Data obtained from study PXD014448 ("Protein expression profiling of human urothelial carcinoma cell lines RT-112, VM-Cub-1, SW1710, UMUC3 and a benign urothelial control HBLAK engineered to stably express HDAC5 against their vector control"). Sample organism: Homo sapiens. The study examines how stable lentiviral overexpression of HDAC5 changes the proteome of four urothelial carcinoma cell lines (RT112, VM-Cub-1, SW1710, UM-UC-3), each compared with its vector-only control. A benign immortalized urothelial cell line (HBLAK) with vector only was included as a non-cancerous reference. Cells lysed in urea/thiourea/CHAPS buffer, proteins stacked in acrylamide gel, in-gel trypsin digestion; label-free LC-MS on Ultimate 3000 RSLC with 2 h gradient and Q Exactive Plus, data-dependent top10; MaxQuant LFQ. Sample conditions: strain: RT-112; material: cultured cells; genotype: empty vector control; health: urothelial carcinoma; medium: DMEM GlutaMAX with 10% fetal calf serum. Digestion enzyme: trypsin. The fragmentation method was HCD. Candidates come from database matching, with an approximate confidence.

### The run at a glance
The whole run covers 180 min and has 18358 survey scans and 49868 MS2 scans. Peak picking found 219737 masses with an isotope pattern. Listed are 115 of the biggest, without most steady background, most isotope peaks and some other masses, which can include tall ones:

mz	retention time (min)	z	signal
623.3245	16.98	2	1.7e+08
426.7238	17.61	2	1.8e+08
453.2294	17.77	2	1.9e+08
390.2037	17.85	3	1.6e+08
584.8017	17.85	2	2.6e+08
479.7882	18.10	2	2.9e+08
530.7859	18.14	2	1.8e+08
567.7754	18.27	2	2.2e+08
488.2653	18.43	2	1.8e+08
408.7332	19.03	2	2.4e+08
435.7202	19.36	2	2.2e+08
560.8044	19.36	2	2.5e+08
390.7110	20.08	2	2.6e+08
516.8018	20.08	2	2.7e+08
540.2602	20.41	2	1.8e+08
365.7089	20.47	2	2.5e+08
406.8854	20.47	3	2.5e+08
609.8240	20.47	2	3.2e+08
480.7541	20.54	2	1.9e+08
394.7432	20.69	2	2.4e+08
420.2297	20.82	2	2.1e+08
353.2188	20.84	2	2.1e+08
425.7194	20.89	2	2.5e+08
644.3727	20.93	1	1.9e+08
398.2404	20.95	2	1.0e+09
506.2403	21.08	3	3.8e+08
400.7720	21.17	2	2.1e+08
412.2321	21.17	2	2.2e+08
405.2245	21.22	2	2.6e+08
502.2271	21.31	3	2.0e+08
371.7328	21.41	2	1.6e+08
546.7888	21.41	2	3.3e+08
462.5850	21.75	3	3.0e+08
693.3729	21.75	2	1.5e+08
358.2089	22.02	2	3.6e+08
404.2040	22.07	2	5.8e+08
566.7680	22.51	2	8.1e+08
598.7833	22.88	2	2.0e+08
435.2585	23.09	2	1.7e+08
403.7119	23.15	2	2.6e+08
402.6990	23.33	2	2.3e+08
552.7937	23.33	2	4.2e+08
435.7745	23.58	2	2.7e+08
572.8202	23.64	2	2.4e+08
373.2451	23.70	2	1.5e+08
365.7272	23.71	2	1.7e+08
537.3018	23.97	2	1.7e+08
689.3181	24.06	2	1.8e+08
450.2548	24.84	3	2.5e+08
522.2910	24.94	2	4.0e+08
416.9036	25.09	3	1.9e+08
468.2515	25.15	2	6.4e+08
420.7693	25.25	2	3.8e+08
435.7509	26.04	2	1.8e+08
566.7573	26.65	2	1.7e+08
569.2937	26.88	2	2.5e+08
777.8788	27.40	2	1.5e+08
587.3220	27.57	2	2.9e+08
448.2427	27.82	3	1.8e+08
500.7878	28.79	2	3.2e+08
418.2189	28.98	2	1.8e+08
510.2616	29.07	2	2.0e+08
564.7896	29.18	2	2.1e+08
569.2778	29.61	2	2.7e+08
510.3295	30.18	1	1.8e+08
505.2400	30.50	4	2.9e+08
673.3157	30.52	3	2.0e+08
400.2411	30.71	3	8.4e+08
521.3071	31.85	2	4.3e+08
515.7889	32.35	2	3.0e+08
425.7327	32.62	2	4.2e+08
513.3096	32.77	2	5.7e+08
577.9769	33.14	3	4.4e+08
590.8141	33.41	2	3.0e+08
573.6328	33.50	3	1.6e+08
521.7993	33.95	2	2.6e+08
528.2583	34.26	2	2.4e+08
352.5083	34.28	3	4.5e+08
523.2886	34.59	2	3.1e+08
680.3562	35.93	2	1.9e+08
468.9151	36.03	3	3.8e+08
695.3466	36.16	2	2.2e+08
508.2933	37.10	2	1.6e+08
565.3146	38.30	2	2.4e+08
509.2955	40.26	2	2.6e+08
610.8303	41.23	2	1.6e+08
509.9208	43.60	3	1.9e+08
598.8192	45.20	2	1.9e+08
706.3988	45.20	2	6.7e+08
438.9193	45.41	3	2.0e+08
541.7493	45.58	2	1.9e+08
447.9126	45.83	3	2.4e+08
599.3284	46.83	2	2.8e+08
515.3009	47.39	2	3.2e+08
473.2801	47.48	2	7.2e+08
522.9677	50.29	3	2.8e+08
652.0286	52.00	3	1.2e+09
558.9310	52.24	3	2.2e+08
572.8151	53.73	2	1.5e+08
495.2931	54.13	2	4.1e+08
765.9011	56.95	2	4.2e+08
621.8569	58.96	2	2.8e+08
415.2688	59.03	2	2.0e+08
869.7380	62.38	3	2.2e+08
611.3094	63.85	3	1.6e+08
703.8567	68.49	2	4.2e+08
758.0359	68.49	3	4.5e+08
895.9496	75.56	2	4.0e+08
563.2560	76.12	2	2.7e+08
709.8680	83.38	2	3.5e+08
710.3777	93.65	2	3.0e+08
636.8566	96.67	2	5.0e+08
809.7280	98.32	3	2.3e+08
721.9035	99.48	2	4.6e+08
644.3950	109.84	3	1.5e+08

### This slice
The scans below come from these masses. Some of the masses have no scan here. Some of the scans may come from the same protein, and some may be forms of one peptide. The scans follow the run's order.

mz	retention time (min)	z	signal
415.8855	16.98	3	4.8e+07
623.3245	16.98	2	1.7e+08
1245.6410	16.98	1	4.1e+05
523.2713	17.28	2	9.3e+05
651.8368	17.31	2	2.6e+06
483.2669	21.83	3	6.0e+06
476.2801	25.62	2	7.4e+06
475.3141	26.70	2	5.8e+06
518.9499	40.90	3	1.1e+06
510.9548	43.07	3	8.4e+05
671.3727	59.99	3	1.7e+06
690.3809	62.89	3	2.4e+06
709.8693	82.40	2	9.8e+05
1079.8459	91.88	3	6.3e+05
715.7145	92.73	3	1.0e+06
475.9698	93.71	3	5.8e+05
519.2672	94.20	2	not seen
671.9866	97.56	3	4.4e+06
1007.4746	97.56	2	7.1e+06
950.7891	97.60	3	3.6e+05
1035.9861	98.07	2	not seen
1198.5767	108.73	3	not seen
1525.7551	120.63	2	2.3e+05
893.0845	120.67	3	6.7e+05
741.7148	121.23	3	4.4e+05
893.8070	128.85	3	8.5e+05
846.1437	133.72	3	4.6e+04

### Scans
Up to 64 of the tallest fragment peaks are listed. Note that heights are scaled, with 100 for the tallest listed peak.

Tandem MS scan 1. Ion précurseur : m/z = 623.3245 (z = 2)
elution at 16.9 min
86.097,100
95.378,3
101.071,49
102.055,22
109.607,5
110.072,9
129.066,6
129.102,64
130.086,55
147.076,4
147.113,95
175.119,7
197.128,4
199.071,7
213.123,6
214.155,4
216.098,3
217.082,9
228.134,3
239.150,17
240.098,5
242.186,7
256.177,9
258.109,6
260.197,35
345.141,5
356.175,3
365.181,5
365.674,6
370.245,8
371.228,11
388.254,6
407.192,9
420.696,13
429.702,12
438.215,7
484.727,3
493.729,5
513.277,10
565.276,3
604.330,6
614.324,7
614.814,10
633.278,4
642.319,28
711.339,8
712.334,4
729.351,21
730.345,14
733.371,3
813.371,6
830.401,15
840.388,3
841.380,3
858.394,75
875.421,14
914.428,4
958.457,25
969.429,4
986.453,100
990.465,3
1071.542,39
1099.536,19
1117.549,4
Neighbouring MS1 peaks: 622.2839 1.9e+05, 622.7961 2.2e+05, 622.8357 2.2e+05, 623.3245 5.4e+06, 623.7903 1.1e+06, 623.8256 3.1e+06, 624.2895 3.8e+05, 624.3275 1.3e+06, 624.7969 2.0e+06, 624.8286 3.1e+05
Candidate sequences:
- VRQEESEQIK (confident, 99%)
From: Keratin, type II cytoskeletal 7 (KRT7, P08729) (or a close relative)
What each peak is: 147.113 (y1), 260.197 (y2), 388.254 (y3), 604.330 (y5), 733.371 (y6), 990.465 (y8), 256.177 (b2), 513.277 (b4), 642.319 (b5), 729.351 (b6), 365.181 (b6²⁺), 858.394 (b7), 429.702 (b7²⁺), 986.453 (b8), 493.729 (b8²⁺), 1099.536 (b9), 129.102 (y1-H2O), 130.086 (y1-NH3), 242.186 (y2-H2O), 370.245 (y3-H2O), 371.228 (y3-NH3), 565.276 (y9-NH3²⁺), 239.150 (b2-NH3), 711.339 (b6-H2O), 356.175 (b6-H2O²⁺), 840.388 (b7-H2O), 420.696 (b7-H2O²⁺), 969.429 (b8-NH3), 484.727 (b8-H2O²⁺), 830.401 (a7), 958.457 (a8), 1071.542 (a9), 614.324 (precursor-H2O²⁺), 614.814 (precursor-NH3²⁺), 199.071 (int ES-H2O), 217.082 (int ES), 240.098 (int QE-H2O), 258.109 (int QE), 345.141 (int SEQ), 86.097 (Imm-L/I), 101.071 (Imm-Q), 102.055 (Imm-E)

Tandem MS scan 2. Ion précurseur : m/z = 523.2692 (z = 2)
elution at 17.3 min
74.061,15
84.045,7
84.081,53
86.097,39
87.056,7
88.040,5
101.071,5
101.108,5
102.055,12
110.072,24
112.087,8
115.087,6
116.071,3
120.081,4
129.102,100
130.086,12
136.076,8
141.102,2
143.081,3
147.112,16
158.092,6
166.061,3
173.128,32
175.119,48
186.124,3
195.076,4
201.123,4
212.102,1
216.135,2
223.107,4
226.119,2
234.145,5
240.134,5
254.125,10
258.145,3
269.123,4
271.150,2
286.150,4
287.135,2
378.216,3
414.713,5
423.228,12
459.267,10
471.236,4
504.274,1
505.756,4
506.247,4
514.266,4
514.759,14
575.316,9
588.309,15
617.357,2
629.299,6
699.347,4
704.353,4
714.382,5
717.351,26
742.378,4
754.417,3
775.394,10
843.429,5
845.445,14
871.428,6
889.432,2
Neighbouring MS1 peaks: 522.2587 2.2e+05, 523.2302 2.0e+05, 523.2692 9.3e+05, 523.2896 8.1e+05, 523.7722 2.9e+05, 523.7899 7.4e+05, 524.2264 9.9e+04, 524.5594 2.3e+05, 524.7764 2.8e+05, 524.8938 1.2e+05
Candidate sequences:
- NRAEASLER (probable, 90%)
From: SUMO-activating enzyme subunit 1 (SAE1, Q9UBE0)
What each peak is: 175.119 (y1), 504.274 (y4), 575.316 (y5), 704.353 (y6), 775.394 (y7), 271.150 (b2), 471.236 (b4), 629.299 (b6), 742.378 (b7), 871.428 (b8), 158.092 (y1-NH3), 286.150 (y2-H2O), 287.135 (y2-NH3), 254.125 (b2-NH3), 87.056 (a1), 843.429 (a8), 514.266 (precursor-H2O²⁺), 514.759 (precursor-NH3²⁺), 84.045 (Imm-E-H2O), 86.097 (Imm-L/I), 102.055 (Imm-E), 112.087 (Imm-R-NH3)

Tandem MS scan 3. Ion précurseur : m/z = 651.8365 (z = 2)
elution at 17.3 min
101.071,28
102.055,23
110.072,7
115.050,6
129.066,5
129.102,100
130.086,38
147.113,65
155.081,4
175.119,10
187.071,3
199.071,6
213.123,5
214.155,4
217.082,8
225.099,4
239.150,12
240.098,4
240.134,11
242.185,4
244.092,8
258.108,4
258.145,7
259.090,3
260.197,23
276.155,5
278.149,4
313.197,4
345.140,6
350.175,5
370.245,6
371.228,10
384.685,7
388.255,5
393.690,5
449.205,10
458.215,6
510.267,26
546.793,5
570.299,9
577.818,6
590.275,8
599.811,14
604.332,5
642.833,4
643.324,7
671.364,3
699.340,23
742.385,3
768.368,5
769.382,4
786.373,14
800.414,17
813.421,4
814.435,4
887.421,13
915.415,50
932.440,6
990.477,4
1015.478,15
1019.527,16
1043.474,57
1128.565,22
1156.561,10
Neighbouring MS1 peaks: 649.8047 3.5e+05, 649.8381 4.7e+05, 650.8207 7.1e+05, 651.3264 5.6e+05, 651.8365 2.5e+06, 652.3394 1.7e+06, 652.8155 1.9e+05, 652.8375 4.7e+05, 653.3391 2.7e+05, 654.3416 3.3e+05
Compared with scan 1, this peptide measures about 57.02 Da heavier. Shared peaks include that scan's y1, y2, y3, y5 and y8. Moved by the same mass, divided by the ion's charge: scan 1's b2 to 313.197, b4 to 570.299, b5 to 699.340, b6 to 786.373, b6²⁺ to 393.690.
Candidate sequences:
- (+57.02)-VRQEESEQIK (likely, 70%)
From: Keratin, type II cytoskeletal 7 (KRT7, P08729) (or a close relative), if the peptide is right
What each peak is: 147.113 (y1), 260.197 (y2), 388.255 (y3), 604.332 (y5), 990.477 (y8), 313.197 (b2), 570.299 (b4), 699.340 (b5), 350.175 (b5²⁺), 786.373 (b6), 393.690 (b6²⁺), 915.415 (b7), 458.215 (b7²⁺), 1043.474 (b8), 1156.561 (b9), 130.086 (y1-NH3), 242.185 (y2-H2O), 370.245 (y3-H2O), 371.228 (y3-NH3), 1128.565 (y9-H2O), 768.368 (b6-H2O), 384.685 (b6-H2O²⁺), 449.205 (b7-H2O²⁺), 129.102 (a1), 887.421 (a7), 1015.478 (a8), 642.833 (precursor-H2O²⁺), 643.324 (precursor-NH3²⁺), 199.071 (int ES-H2O), 217.082 (int ES), 240.098 (int QE-H2O), 258.108 (int QE), 259.090 (int EE), 345.140 (int SEQ), 101.071 (Imm-Q), 102.055 (Imm-E)

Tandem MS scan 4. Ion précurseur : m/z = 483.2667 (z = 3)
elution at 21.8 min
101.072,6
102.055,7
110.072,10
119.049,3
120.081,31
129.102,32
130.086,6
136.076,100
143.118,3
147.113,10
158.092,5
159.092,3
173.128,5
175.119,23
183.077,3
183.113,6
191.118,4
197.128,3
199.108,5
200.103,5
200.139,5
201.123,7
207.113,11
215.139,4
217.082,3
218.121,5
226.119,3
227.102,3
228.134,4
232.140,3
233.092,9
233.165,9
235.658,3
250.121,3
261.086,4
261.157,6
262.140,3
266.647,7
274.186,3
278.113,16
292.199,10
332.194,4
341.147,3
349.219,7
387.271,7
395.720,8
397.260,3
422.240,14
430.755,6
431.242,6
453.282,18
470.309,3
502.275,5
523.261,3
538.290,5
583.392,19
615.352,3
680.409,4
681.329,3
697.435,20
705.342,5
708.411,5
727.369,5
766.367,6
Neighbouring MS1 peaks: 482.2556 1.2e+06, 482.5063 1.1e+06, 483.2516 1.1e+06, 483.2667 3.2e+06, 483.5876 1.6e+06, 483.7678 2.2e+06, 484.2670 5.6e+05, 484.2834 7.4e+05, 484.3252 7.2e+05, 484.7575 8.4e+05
Candidate sequences:
- TLVRLM(+15.99)C(+57.02)LAAAGR (confident, 99%)
From: Probable E3 ubiquitin-protein ligase HERC1 (HERC1, Q15751)
What each peak is: 175.119 (y1), 232.140 (y2), 215.139 (b2), 470.309 (b4), 235.658 (b4²⁺), 583.392 (b5), 292.199 (b5²⁺), 502.275 (b8²⁺), 158.092 (y1-NH3), 197.128 (b2-H2O), 453.282 (b4-NH3)

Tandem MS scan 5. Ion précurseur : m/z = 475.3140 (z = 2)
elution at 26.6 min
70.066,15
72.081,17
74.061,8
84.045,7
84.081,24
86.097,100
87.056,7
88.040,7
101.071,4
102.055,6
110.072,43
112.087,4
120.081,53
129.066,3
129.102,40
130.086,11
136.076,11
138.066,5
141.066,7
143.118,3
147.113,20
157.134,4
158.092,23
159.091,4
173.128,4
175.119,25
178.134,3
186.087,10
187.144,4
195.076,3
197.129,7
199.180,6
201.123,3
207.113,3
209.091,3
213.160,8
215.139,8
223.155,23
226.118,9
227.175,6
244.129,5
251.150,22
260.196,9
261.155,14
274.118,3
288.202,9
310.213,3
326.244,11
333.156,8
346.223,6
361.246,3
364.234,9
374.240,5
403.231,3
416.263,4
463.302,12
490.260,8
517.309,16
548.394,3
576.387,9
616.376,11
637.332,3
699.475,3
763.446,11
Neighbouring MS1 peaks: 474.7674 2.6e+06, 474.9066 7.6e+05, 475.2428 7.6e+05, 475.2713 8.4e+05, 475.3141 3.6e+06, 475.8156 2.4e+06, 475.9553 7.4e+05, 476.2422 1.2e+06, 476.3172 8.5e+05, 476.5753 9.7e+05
Candidate sequences:
- HLIVLINK (confident, 99%)
From: Eukaryotic peptide chain release factor GTP-binding subunit ERF3A (GSPT1, P15170) (or a close relative)
What each peak is: 147.113 (y1), 261.155 (y2), 374.240 (y3), 699.475 (y6), 251.150 (b2), 364.234 (b3), 463.302 (b4), 576.387 (b5), 129.102 (y1-H2O), 130.086 (y1-NH3), 244.129 (y2-NH3), 346.223 (b3-H2O), 223.155 (a2), 548.394 (a5), 199.180 (int LI-CO), 213.160 (int IV), 227.175 (int LI), 326.244 (int LIV), 72.081 (Imm-V), 84.081 (Imm-K-NH3), 86.097 (Imm-L/I), 87.056 (Imm-N), 110.072 (Imm-H)

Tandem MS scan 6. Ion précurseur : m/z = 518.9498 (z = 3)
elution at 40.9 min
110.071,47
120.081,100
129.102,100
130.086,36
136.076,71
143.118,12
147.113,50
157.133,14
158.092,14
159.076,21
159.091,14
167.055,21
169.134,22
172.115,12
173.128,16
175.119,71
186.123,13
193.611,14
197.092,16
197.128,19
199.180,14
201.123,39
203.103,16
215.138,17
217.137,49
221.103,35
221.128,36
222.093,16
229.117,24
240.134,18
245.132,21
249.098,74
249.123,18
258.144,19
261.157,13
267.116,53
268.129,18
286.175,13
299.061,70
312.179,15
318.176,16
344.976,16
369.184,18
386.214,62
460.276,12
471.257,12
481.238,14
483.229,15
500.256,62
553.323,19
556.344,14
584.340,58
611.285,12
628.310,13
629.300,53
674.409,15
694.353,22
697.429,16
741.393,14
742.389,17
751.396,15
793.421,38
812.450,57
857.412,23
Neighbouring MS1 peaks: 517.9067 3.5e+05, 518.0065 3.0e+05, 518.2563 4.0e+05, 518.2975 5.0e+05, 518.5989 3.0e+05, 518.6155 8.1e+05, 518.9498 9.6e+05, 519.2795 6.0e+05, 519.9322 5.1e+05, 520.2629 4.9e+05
Candidate sequences:
- KGVEGLIDIENPNR with an M+1 precursor (probable, 90%)
From: 28 kDa heat- and acid-stable phosphoprotein (PDAP1, Q13442)
What each peak is: 175.119 (y1), 386.214 (y3), 193.611 (y3²⁺), 500.256 (y4), 629.300 (y5), 742.389 (y6), 857.412 (y7), 186.123 (b2), 471.257 (b5), 584.340 (b6), 697.429 (b7), 812.450 (b8), 158.092 (y1-NH3), 369.184 (y3-NH3), 483.229 (y4-NH3), 611.285 (y5-H2O), 556.344 (a6)

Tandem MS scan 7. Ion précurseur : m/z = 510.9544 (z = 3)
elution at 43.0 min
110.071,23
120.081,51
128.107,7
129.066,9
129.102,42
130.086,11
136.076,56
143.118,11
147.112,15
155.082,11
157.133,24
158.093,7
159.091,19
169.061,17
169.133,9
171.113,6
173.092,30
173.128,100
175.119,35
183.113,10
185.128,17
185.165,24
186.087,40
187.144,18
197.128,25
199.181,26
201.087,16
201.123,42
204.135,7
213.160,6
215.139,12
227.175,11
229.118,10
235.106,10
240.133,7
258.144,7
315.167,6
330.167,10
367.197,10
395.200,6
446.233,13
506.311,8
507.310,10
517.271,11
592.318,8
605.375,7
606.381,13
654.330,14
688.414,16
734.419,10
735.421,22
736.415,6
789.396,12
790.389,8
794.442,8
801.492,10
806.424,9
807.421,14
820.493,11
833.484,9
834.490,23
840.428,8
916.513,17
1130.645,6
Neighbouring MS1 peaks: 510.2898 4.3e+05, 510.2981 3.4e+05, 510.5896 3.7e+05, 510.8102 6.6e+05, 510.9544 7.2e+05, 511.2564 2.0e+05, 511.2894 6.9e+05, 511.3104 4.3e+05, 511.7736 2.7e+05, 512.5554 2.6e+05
Candidate sequences:
- AESITLDLGSQIKR (probable, 90%)
From: Tumor necrosis factor alpha-induced protein 2 (TNFAIP2, Q03169)
What each peak is: 175.119 (y1), 688.414 (y6), 801.492 (y7), 916.513 (y8), 1130.645 (y10), 201.087 (b2), 158.093 (y1-NH3), 506.311 (y9-H2O²⁺), 173.092 (a2)

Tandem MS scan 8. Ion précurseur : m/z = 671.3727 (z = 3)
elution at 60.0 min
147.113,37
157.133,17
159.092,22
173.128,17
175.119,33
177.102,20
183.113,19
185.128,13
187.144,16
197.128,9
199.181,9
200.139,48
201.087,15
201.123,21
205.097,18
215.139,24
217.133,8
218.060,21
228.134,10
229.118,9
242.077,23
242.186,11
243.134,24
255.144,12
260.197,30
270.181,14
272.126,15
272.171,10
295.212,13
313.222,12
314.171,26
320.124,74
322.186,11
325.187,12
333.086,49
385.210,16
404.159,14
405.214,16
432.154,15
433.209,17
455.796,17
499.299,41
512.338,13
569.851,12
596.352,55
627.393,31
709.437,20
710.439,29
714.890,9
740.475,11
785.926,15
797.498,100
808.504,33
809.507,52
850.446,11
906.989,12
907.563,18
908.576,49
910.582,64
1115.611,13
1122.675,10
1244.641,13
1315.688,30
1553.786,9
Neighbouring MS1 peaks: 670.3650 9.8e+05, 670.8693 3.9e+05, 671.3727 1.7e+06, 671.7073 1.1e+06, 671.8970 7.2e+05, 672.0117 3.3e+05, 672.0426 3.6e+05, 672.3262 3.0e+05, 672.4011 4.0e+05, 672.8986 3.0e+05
Candidate sequences:
- AKLEAAIAEAEERGELALK (confident, 99%)
From: Keratin, type II cytoskeletal 7 (KRT7, P08729) (or a close relative)
What each peak is: 147.113 (y1), 260.197 (y2), 1115.611 (y10), 1244.641 (y11), 1315.688 (y12), 714.890 (y13²⁺), 785.926 (y15²⁺), 850.446 (y16²⁺), 906.989 (y17²⁺), 200.139 (b2), 313.222 (b3), 242.186 (y2-H2O), 183.113 (b2-NH3), 295.212 (b3-H2O)
Probably mixed in: GFDILGIKPVQR, charge 2, m/z 671.90; its peaks: 175.119 (y1), 205.097 (b2), 320.124 (b3), 433.209 (b4), 499.299 (y4), 627.393 (y5), 740.475 (y6), 797.498 (y7), 910.582 (y8)

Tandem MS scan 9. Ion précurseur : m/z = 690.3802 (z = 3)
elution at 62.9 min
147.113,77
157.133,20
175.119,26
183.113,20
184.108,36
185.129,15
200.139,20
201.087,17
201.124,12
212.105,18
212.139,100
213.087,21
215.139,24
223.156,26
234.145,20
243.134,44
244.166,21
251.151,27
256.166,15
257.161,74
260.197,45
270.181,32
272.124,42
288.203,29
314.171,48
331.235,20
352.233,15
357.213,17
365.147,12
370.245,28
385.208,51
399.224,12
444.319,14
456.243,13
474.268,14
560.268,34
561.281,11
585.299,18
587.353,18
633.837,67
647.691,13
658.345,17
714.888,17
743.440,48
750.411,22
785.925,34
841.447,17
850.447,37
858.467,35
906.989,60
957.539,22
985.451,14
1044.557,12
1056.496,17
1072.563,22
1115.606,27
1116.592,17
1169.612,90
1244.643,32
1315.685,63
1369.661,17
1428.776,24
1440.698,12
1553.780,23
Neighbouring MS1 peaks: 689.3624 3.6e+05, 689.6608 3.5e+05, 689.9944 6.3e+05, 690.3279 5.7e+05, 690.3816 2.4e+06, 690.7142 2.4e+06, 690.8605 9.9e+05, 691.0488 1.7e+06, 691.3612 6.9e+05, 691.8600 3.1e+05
Against scan 8, this peptide measures about 57.02 Da heavier. The peaks in common include scan 8's y2, y10, y11, y12, y13²⁺, y15²⁺, y16²⁺ and y17²⁺. Moved by the same mass: that scan's b2 to 257.161, b3 to 370.245.
Candidate sequences:
- (+57.02)-AKLEAAIAEAEERGELALK (likely, 65%)
- AK(+57.02)LEAAIAEAEERGELALK (unlikely, 5%)
From: Keratin, type II cytoskeletal 7 (KRT7, P08729) (or a close relative), if the peptide is right
What each peak is, assuming the first: 147.113 (y1), 260.197 (y2), 331.235 (y3), 444.319 (y4), 1115.606 (y10), 1244.643 (y11), 1315.685 (y12), 658.345 (y12²⁺), 1428.776 (y13), 714.888 (y13²⁺), 750.411 (y14²⁺), 785.925 (y15²⁺), 850.447 (y16²⁺), 906.989 (y17²⁺), 647.691 (y18³⁺), 257.161 (b2), 370.245 (b3), 841.447 (y16-H2O²⁺), 352.233 (b3-H2O), 256.166 (int AAI), 272.124 (int EAA), 314.171 (int LEA), 385.208 (int LEAA)

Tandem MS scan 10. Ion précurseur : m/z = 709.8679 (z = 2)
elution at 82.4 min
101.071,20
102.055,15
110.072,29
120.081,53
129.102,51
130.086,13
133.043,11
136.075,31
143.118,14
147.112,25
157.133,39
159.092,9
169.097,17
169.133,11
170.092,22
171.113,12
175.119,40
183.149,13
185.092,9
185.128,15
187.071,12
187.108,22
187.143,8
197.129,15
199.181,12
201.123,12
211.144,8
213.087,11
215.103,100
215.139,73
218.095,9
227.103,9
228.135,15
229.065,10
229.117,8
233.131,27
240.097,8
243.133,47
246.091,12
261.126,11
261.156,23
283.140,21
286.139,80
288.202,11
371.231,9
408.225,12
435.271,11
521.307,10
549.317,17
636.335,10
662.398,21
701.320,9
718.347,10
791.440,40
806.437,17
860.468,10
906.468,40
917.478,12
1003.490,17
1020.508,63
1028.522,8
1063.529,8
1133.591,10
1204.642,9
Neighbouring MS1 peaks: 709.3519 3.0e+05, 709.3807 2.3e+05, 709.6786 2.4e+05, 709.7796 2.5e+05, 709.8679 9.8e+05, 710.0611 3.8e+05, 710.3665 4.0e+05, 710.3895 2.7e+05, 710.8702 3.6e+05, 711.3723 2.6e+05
Candidate sequences:
- VDALNDEINFLR (confident, 99%)
From: Keratin, type II cytoskeletal 7 (KRT7, P08729) (or a close relative)
What each peak is: 175.119 (y1), 288.202 (y2), 435.271 (y3), 549.317 (y4), 662.398 (y5), 791.440 (y6), 906.468 (y7), 1020.508 (y8), 1133.591 (y9), 215.103 (b2), 286.139 (b3), 1003.490 (y8-NH3), 187.108 (a2), 102.055 (Imm-E), 120.081 (Imm-F)

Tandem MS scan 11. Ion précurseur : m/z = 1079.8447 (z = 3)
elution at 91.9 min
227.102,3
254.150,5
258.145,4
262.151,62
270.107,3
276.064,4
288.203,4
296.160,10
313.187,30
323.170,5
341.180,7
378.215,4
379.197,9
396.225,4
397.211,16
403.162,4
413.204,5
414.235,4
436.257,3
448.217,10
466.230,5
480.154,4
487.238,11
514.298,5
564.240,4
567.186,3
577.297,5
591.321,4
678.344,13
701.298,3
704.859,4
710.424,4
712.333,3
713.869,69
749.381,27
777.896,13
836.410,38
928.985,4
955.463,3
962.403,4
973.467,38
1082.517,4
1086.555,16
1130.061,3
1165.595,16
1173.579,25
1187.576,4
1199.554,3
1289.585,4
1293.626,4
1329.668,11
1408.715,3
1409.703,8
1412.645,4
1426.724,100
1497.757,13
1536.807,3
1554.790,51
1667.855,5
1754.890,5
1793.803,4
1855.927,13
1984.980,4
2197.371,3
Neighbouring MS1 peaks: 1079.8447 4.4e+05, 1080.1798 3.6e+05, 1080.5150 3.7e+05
Candidate sequences:
- QALTSC(+57.02)GFDC(+57.02)LETSIGAPGVSIHSATSLDSR (confident, 99%)
From: Mevalonate kinase (MVK, Q03426)
What each peak is: 262.151 (y2), 577.297 (y5), 678.344 (y6), 749.381 (y7), 836.410 (y8), 973.467 (y9), 487.238 (y9²⁺), 1086.555 (y10), 1173.579 (y11), 1329.668 (y13), 1426.724 (y14), 713.869 (y14²⁺), 1497.757 (y15), 1554.790 (y16), 777.896 (y16²⁺), 1667.855 (y17), 1754.890 (y18), 1855.927 (y19), 1984.980 (y20), 1412.645 (y27²⁺), 313.187 (b3), 414.235 (b4), 955.463 (y9-H2O), 1408.715 (y14-H2O), 1409.703 (y14-NH3), 704.859 (y14-H2O²⁺), 296.160 (b3-NH3), 396.225 (b4-H2O), 397.211 (b4-NH3), 701.298 (b7-NH3), 962.403 (b9-H2O), 1793.803 (b17-H2O), 254.150 (int PGV), 258.145 (int SIG), 276.064 (int DC(+57.02)), 341.180 (int PGVS), 403.162 (int C(+57.02)LE), 480.154 (int C(+57.02)GFD), 591.321 (int PGVSIH)

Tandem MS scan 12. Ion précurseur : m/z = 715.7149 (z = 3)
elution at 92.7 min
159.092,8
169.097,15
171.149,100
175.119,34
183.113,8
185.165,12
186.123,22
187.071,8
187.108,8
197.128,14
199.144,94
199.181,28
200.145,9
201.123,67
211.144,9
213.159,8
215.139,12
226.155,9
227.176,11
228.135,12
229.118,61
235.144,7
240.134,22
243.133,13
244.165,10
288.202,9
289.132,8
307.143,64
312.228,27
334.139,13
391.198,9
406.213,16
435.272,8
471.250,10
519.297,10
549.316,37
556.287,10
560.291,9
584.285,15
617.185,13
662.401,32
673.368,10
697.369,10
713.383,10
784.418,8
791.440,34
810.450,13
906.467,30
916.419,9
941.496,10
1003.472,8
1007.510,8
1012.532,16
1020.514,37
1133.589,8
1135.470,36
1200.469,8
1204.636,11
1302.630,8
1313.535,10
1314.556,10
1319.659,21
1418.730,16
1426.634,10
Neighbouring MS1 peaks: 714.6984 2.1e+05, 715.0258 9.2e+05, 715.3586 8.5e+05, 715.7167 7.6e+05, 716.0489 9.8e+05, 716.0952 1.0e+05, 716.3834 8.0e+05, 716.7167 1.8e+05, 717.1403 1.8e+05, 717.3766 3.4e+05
Candidate sequences:
- VELEAK(+57.02)VDALNDEINFLR (possible, 45%)
- VELE(+57.02)AKVDALNDEINFLR (unlikely, 15%)
- (+57.02)-VELEAKVDALNDEINFLR (unlikely, 5%)
From: Keratin, type II cytoskeletal 7 (KRT7, P08729) (or a close relative), if the peptide is right
What each peak is, assuming the first: 175.119 (y1), 288.202 (y2), 435.272 (y3), 549.316 (y4), 662.401 (y5), 791.440 (y6), 906.467 (y7), 1020.514 (y8), 1133.589 (y9), 1204.636 (y10), 1319.659 (y11), 1418.730 (y12), 229.118 (b2), 471.250 (b4), 941.496 (b8), 1012.532 (b9), 1302.630 (y11-NH3), 201.123 (a2)

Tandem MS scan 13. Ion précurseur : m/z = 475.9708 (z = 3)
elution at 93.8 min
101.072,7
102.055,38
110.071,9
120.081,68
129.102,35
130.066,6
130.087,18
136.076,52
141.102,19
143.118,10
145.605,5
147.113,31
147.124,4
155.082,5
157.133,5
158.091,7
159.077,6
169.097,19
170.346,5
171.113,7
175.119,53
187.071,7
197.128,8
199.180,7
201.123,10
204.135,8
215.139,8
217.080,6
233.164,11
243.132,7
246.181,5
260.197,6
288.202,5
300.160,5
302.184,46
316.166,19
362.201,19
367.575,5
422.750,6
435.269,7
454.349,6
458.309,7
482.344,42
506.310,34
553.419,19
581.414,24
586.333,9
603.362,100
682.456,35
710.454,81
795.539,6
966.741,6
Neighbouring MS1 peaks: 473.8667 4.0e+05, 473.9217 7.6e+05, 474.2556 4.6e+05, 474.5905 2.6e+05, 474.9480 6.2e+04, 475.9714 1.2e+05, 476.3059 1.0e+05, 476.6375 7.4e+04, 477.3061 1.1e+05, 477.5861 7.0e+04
Candidate sequences:
- RVLLVELPAFLR (confident, 99%)
From: Tumor necrosis factor alpha-induced protein 2 (TNFAIP2, Q03169)
What each peak is: 175.119 (y1), 288.202 (y2), 435.269 (y3), 506.310 (y4), 603.362 (y5), 302.184 (y5²⁺), 482.344 (b4), 581.414 (b5), 710.454 (b6), 158.091 (y1-NH3), 586.333 (y5-NH3), 120.081 (b2-NH3²⁺), 233.164 (b4-NH3²⁺), 454.349 (a4), 553.419 (a5), 682.456 (a6), 141.102 (int PA-CO), 169.097 (int PA), 215.139 (int EL-CO), 243.132 (int EL), 316.166 (int PAF), 102.055 (Imm-E)

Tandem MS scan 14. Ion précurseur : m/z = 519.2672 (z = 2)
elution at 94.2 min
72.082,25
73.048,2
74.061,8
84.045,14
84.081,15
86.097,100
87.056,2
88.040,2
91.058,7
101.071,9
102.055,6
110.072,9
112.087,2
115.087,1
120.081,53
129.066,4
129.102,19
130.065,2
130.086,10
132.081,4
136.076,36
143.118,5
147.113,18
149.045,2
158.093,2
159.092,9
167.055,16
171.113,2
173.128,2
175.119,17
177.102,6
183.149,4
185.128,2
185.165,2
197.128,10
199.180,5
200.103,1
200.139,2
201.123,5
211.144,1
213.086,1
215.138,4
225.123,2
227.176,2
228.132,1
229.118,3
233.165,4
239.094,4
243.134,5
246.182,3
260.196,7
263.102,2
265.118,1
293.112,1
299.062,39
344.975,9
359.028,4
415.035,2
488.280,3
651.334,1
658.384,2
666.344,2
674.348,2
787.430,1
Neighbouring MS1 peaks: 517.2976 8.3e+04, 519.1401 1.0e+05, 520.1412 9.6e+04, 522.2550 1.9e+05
Candidate sequences: no peptide assigned

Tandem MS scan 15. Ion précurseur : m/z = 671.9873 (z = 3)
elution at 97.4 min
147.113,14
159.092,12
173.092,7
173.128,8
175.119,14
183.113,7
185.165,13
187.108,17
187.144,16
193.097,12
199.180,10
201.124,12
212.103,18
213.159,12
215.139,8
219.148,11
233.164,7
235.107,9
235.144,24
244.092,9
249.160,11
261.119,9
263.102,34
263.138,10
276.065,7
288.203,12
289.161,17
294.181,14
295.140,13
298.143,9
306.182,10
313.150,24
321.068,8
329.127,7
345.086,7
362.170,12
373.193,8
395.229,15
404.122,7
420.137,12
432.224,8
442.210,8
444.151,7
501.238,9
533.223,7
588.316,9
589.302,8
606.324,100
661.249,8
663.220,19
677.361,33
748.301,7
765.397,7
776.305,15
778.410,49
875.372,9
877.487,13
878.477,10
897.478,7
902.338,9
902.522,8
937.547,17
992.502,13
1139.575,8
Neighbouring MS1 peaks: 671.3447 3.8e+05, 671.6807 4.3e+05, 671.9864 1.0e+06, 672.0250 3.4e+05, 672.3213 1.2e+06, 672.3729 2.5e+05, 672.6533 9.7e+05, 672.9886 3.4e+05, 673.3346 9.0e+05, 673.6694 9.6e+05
Candidate sequences:
- GADC(+57.02)C(+57.02)VLVFDVTAPNTFK (confident, 99%)
From: Ras-related protein Rab-7a (RAB7A, P51149)
What each peak is: 147.113 (y1), 294.181 (y2), 395.229 (y3), 606.324 (y5), 677.361 (y6), 778.410 (y7), 877.487 (y8), 992.502 (y9), 1139.575 (y10), 244.092 (b3), 404.122 (b4), 663.220 (b6), 776.305 (b7), 875.372 (b8), 588.316 (y5-H2O), 589.302 (y5-NH3), 295.140 (int PNT-H2O), 313.150 (int PNT), 362.170 (int VFD), 373.193 (int C(+57.02)VL), 420.137 (int C(+57.02)C(+57.02)V), 533.223 (int C(+57.02)C(+57.02)VL)

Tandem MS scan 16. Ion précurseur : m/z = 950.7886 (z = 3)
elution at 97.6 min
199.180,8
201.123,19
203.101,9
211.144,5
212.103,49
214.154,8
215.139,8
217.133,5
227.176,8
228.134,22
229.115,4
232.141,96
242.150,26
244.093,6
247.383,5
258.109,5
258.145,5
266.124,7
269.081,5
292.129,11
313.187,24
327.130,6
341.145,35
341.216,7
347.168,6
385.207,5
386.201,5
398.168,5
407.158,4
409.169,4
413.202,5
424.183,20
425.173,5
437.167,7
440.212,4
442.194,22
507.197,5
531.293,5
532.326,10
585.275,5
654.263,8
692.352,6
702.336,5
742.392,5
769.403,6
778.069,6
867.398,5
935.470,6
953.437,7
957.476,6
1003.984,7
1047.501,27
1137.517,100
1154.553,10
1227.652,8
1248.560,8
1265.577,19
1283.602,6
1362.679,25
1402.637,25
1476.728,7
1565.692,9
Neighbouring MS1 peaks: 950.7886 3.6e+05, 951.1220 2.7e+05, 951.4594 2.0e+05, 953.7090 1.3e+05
Candidate sequences:
- TTPNETISTLNLYHQPSWIFC(+57.02)N(+0.98)GR (confident, 99%)
From: Sterile alpha motif domain-containing protein 9 (SAMD9, Q5K651)
What each peak is: 232.141 (y2), 347.168 (y3), 507.197 (y4), 654.263 (y5), 953.437 (y7), 1137.517 (y9), 1265.577 (y10), 1402.637 (y11), 1565.692 (y12), 1003.984 (y16²⁺), 1047.501 (y17²⁺), 1154.553 (y19²⁺), 203.101 (b2), 1248.560 (y10-NH3), 201.123 (int IS), 212.103 (int PN), 215.139 (int TI), 228.134 (int LN), 244.093 (int NE), 266.124 (int HQ), 341.145 (int PNE), 341.216 (int LNL), 442.194 (int TPNE)

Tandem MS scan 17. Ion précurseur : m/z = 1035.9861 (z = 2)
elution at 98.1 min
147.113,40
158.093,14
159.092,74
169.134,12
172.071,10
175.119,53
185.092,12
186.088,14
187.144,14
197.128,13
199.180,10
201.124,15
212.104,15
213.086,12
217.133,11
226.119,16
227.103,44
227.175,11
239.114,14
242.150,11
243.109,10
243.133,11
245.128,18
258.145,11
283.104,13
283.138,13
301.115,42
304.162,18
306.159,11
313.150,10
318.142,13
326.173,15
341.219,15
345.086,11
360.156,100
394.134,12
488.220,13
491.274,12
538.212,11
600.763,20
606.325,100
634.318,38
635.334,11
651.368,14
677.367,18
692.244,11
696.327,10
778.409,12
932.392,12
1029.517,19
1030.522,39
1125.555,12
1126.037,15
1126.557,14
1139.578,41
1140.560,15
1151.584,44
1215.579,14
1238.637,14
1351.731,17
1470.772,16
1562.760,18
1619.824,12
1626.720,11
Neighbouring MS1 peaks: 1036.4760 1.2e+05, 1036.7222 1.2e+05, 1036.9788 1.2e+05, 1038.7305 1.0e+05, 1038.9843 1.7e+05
Against scan 15, the neutral mass is about 57.02 Da heavier. Shared peaks include scan 15's y1, y5, y6, y7 and y10. Shifted by that mass: that scan's b3 to 301.115, b8 to 932.392.
Candidate sequences:
- (+57.02)-GADC(+57.02)C(+57.02)VLVFDVTAPNTFK (likely, 65%)
From: Ras-related protein Rab-7a (RAB7A, P51149), if the peptide is right
What each peak is: 147.113 (y1), 606.325 (y5), 677.367 (y6), 778.409 (y7), 1139.578 (y10), 1238.637 (y11), 1351.731 (y12), 186.088 (b2), 301.115 (b3), 932.392 (b8), 283.104 (b3-H2O), 158.093 (a2), 313.150 (int PNT)

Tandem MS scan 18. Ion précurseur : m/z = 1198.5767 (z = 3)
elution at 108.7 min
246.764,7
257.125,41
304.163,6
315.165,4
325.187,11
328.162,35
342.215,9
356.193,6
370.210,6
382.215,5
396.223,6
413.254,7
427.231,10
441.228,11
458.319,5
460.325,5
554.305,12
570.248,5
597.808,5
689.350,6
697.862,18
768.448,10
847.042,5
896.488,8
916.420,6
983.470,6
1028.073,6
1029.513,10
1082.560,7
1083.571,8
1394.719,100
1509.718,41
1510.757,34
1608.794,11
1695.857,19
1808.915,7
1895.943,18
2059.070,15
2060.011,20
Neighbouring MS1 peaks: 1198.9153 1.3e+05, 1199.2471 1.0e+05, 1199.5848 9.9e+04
Candidate sequences:
- IAGGAAVSDSSSTSMNVYSLSVDPNTWQTLLHER (probable, 90%)
From: Gasdermin-D (GSDMD, P57764)
What each peak is: 304.163 (y2), 441.228 (y3), 554.305 (y4), 768.448 (y6), 896.488 (y7), 1082.560 (y8), 1394.719 (y11), 697.862 (y11²⁺), 1509.718 (y12), 1608.794 (y13), 1695.857 (y14), 1808.915 (y15), 1895.943 (y16), 370.210 (b5), 916.420 (b11), 325.187 (y5-H2O²⁺), 689.350 (y11-NH3²⁺), 342.215 (a5), 257.125 (int AGGA), 1083.571 (y8 isotope)

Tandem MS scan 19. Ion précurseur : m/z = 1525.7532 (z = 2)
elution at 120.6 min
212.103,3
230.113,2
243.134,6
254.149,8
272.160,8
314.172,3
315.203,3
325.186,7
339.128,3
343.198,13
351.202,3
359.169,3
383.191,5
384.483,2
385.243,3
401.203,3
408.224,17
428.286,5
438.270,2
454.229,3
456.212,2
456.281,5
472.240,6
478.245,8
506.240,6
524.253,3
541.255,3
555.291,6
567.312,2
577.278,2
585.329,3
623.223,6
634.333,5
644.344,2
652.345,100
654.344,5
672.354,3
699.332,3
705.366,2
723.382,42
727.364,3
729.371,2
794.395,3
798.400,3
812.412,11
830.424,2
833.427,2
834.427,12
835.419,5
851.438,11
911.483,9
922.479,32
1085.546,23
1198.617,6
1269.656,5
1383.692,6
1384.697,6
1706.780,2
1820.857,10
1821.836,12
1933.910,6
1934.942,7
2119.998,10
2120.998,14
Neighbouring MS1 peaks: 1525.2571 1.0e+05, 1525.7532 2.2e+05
Candidate sequences:
- LASALESGTVWINC(+57.02)YNALYAQAPFGGFK with an M+2 precursor (confident, 98%)
From: Retinaldehyde dehydrogenase 3 (ALDH1A3, P47895)
What each peak is: 351.202 (y3), 408.224 (y4), 555.291 (y5), 652.345 (y6), 723.382 (y7), 851.438 (y8), 922.479 (y9), 1085.546 (y10), 1198.617 (y11), 1269.656 (y12), 1383.692 (y13), 1706.780 (y15), 1820.857 (y16), 1933.910 (y17), 2119.998 (y18), 272.160 (b3), 343.198 (b4), 456.281 (b5), 585.329 (b6), 672.354 (b7), 729.371 (b8), 830.424 (b9), 254.149 (b3-H2O), 325.186 (b4-H2O), 438.270 (b5-H2O), 567.312 (b6-H2O), 654.344 (b7-H2O), 812.412 (b9-H2O), 911.483 (b10-H2O), 315.203 (a4), 428.286 (a5), 212.103 (int ASA-H2O), 230.113 (int ASA), 243.134 (int LE), 314.172 (int ALE), 359.169 (int PFGG), 401.203 (int SALE), 506.240 (int PFGGF), 1384.697 (y13 isotope), 2120.998 (y18 isotope)

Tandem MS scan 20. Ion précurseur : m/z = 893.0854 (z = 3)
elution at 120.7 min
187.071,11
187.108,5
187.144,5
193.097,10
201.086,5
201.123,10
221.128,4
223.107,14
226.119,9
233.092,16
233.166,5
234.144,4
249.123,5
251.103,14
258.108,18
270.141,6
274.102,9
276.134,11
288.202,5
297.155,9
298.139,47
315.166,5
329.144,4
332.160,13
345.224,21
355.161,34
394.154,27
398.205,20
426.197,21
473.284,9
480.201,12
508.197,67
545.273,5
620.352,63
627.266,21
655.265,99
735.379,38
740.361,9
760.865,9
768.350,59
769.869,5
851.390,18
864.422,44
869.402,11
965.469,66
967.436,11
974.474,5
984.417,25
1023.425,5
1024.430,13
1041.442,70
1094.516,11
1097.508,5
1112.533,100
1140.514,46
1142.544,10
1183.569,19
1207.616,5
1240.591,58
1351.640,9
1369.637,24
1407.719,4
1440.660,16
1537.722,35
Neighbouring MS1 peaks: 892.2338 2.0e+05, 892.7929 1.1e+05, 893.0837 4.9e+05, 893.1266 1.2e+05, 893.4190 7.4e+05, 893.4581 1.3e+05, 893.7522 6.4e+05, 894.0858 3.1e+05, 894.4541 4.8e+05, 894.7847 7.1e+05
Candidate sequences:
- C(+39.99)LHNFLTDGVPAEGAFTEDFQGLR (likely, 70%)
From: Gasdermin-D (GSDMD, P57764), if the peptide is right
What each peak is: 288.202 (y2), 345.224 (y3), 473.284 (y4), 620.352 (y5), 735.379 (y6), 864.422 (y7), 965.469 (y8), 1112.533 (y9), 1183.569 (y10), 1240.591 (y11), 1369.637 (y12), 1440.660 (y13), 1537.722 (y14), 1142.544 (y21²⁺), 394.154 (b3), 508.197 (b4), 655.265 (b5), 768.350 (b6), 869.402 (b7), 984.417 (b8), 1041.442 (b9), 1140.514 (b10), 1094.516 (y9-H2O), 1351.640 (y12-H2O), 760.865 (y14-NH3²⁺), 851.390 (b7-H2O), 426.197 (b7-H2O²⁺), 1023.425 (b9-H2O), 1024.430 (b9-NH3), 480.201 (a4), 627.266 (a5), 187.071 (int EG), 201.086 (int AE), 221.128 (int FT-CO), 249.123 (int FT), 258.108 (int AEG), 274.102 (int TDG), 276.134 (int FQ), 298.139 (int PAE), 329.144 (int AEGA), 355.161 (int PAEG)

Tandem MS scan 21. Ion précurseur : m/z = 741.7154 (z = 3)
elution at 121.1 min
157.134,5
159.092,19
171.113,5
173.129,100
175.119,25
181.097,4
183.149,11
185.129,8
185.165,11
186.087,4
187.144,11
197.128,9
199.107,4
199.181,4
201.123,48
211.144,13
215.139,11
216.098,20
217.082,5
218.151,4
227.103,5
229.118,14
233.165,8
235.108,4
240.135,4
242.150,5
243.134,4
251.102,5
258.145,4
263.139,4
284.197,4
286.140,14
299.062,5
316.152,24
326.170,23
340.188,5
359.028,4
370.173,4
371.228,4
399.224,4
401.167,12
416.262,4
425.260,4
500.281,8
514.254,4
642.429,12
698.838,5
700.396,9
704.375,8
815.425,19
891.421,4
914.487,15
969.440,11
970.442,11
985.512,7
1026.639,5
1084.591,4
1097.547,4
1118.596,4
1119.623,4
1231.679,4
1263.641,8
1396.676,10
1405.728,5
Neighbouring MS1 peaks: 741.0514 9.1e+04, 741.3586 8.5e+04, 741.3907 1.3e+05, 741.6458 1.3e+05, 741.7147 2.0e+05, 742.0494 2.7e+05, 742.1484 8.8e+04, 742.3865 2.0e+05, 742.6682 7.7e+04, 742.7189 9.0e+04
Candidate sequences:
- SLDLDGIIAEVKAQYEEMAK (probable, 90%)
From: Keratin, type II cytoskeletal 7 (KRT7, P08729) (or a close relative)
What each peak is: 218.151 (y2), 969.440 (y8), 1097.547 (y9), 1396.676 (y12), 698.838 (y12²⁺), 201.123 (b2), 316.152 (b3), 173.129 (a2), 284.197 (int GII), 286.140 (int LDG), 399.224 (int LDGI), 401.167 (int DLDG), 970.442 (y8 isotope)

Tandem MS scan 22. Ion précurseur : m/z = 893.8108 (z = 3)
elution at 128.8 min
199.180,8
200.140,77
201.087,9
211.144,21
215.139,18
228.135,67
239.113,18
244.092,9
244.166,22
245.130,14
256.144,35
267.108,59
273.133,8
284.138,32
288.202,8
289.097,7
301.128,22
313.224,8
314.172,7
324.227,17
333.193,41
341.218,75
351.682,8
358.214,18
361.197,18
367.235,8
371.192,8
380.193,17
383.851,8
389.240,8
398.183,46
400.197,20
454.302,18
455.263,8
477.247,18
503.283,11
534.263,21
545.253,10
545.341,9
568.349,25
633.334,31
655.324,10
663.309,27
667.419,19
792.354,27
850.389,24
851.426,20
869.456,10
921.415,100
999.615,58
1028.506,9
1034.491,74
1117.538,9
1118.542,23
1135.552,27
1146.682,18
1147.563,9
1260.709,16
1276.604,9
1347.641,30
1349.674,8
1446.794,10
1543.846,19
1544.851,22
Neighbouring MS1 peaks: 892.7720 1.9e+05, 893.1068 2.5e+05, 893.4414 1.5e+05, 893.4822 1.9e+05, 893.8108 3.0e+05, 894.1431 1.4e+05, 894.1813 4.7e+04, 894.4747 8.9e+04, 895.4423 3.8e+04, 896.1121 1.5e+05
Candidate sequences:
- HEPIGVC(+57.02)GAITPWNFPLLMLVWK with an M+1 precursor (confident, 99%)
From: Retinaldehyde dehydrogenase 3 (ALDH1A3, P47895)
What each peak is: 333.193 (y2), 545.341 (y4), 999.615 (y8), 1146.682 (y9), 1260.709 (y10), 1446.794 (y11), 1543.846 (y12), 267.108 (b2), 477.247 (b4), 534.263 (b5), 633.334 (b6), 850.389 (b8), 921.415 (b9), 1034.491 (b10), 1135.552 (b11), 1117.538 (b11-H2O), 239.113 (a2), 289.097 (int C(+57.02)GA), 324.227 (int PLL), 358.214 (int FPL), 367.235 (int PIGV), 398.183 (int PWN), 545.253 (int PWNF), 568.349 (int PLLML), 667.419 (int PLLMLV), 1118.542 (b11-H2O isotope), 1544.851 (y12 isotope)

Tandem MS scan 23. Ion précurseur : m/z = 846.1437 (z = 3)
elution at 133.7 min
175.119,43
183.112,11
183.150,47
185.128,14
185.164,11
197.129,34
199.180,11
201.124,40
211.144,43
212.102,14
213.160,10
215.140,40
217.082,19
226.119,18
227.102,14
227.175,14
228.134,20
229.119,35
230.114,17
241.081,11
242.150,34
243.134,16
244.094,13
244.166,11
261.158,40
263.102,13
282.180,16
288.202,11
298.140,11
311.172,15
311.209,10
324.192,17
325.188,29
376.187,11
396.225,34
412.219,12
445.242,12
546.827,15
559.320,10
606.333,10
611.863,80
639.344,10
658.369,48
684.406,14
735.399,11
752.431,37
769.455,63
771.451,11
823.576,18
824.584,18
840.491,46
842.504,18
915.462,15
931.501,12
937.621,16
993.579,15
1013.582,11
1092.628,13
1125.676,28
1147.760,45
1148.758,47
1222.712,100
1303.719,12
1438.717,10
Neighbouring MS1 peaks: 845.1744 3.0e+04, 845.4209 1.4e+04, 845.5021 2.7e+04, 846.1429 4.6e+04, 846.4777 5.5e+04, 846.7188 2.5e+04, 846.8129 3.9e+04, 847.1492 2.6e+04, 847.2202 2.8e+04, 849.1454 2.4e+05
Candidate sequences:
- TPNVVQLLQVLFDTQAPLNAINK (probable, 90%)
From: Mediator of RNA polymerase II transcription subunit 14 (MED14, O60244)
What each peak is: 261.158 (y2), 559.320 (y5), 769.455 (y7), 840.491 (y8), 1013.582 (y18²⁺), 412.219 (b4), 639.344 (b6), 752.431 (b7), 993.579 (b9), 1092.628 (b10), 735.399 (b7-NH3)

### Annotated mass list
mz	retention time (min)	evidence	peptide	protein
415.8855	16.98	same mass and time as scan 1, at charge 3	VRQEESEQIK	KRT7 (or a close relative)
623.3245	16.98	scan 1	VRQEESEQIK	KRT7 (or a close relative)
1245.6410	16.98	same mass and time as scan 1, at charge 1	VRQEESEQIK	KRT7 (or a close relative)
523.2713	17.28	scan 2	NRAEASLER	SAE1
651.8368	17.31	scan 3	(+57.02)-VRQEESEQIK (uncertain)	KRT7 (or a close relative), if the peptide is right
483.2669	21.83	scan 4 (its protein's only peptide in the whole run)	TLVRLM(+15.99)C(+57.02)LAAAGR	HERC1 (rests on one peptide)
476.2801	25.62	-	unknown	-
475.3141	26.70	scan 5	HLIVLINK	GSPT1 (or a close relative)
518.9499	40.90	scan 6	KGVEGLIDIENPNR with an M+1 precursor	PDAP1
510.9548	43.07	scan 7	AESITLDLGSQIKR	TNFAIP2
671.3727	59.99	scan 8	AKLEAAIAEAEERGELALK	KRT7 (or a close relative)
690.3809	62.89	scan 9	(+57.02)-AKLEAAIAEAEERGELALK (uncertain)	KRT7 (or a close relative), if the peptide is right
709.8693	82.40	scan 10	VDALNDEINFLR	KRT7 (or a close relative)
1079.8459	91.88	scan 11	QALTSC(+57.02)GFDC(+57.02)LETSIGAPGVSIHSATSLDSR	MVK
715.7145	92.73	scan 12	VELEAK(+57.02)VDALNDEINFLR (only a guess)	KRT7 (or a close relative), if the peptide is right
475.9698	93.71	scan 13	RVLLVELPAFLR	TNFAIP2
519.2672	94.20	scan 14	unknown	-
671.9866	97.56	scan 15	GADC(+57.02)C(+57.02)VLVFDVTAPNTFK	RAB7A
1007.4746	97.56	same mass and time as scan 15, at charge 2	GADC(+57.02)C(+57.02)VLVFDVTAPNTFK	RAB7A
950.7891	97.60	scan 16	TTPNETISTLNLYHQPSWIFC(+57.02)N(+0.98)GR	SAMD9
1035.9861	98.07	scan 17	(+57.02)-GADC(+57.02)C(+57.02)VLVFDVTAPNTFK (uncertain)	RAB7A, if the peptide is right
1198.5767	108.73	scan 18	IAGGAAVSDSSSTSMNVYSLSVDPNTWQTLLHER	GSDMD
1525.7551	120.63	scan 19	LASALESGTVWINC(+57.02)YNALYAQAPFGGFK with an M+2 precursor	ALDH1A3
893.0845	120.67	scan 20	C(+39.99)LHNFLTDGVPAEGAFTEDFQGLR (uncertain)	GSDMD, if the peptide is right
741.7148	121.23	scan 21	SLDLDGIIAEVKAQYEEMAK	KRT7 (or a close relative)
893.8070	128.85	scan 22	HEPIGVC(+57.02)GAITPWNFPLLMLVWK with an M+1 precursor	ALDH1A3
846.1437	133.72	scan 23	TPNVVQLLQVLFDTQAPLNAINK	MED14

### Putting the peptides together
- Scans 1, 8, 10 and 21: 4 peptides of Keratin, type II cytoskeletal 7 (KRT7, P08729). These scans cover residues 87-96, 215-226, 254-273 and 330-348 of its 469 residues. Scans 3, 9 and 12 may belong here too.
- Scans 7 and 13: 2 peptides of Tumor necrosis factor alpha-induced protein 2 (TNFAIP2, Q03169). These scans cover residues 375-399 of its 654 residues.
- Scans 19 and 22: 2 peptides of Retinaldehyde dehydrogenase 3 (ALDH1A3, P47895). These scans cover residues 168-190 and 454-481 of its 512 residues.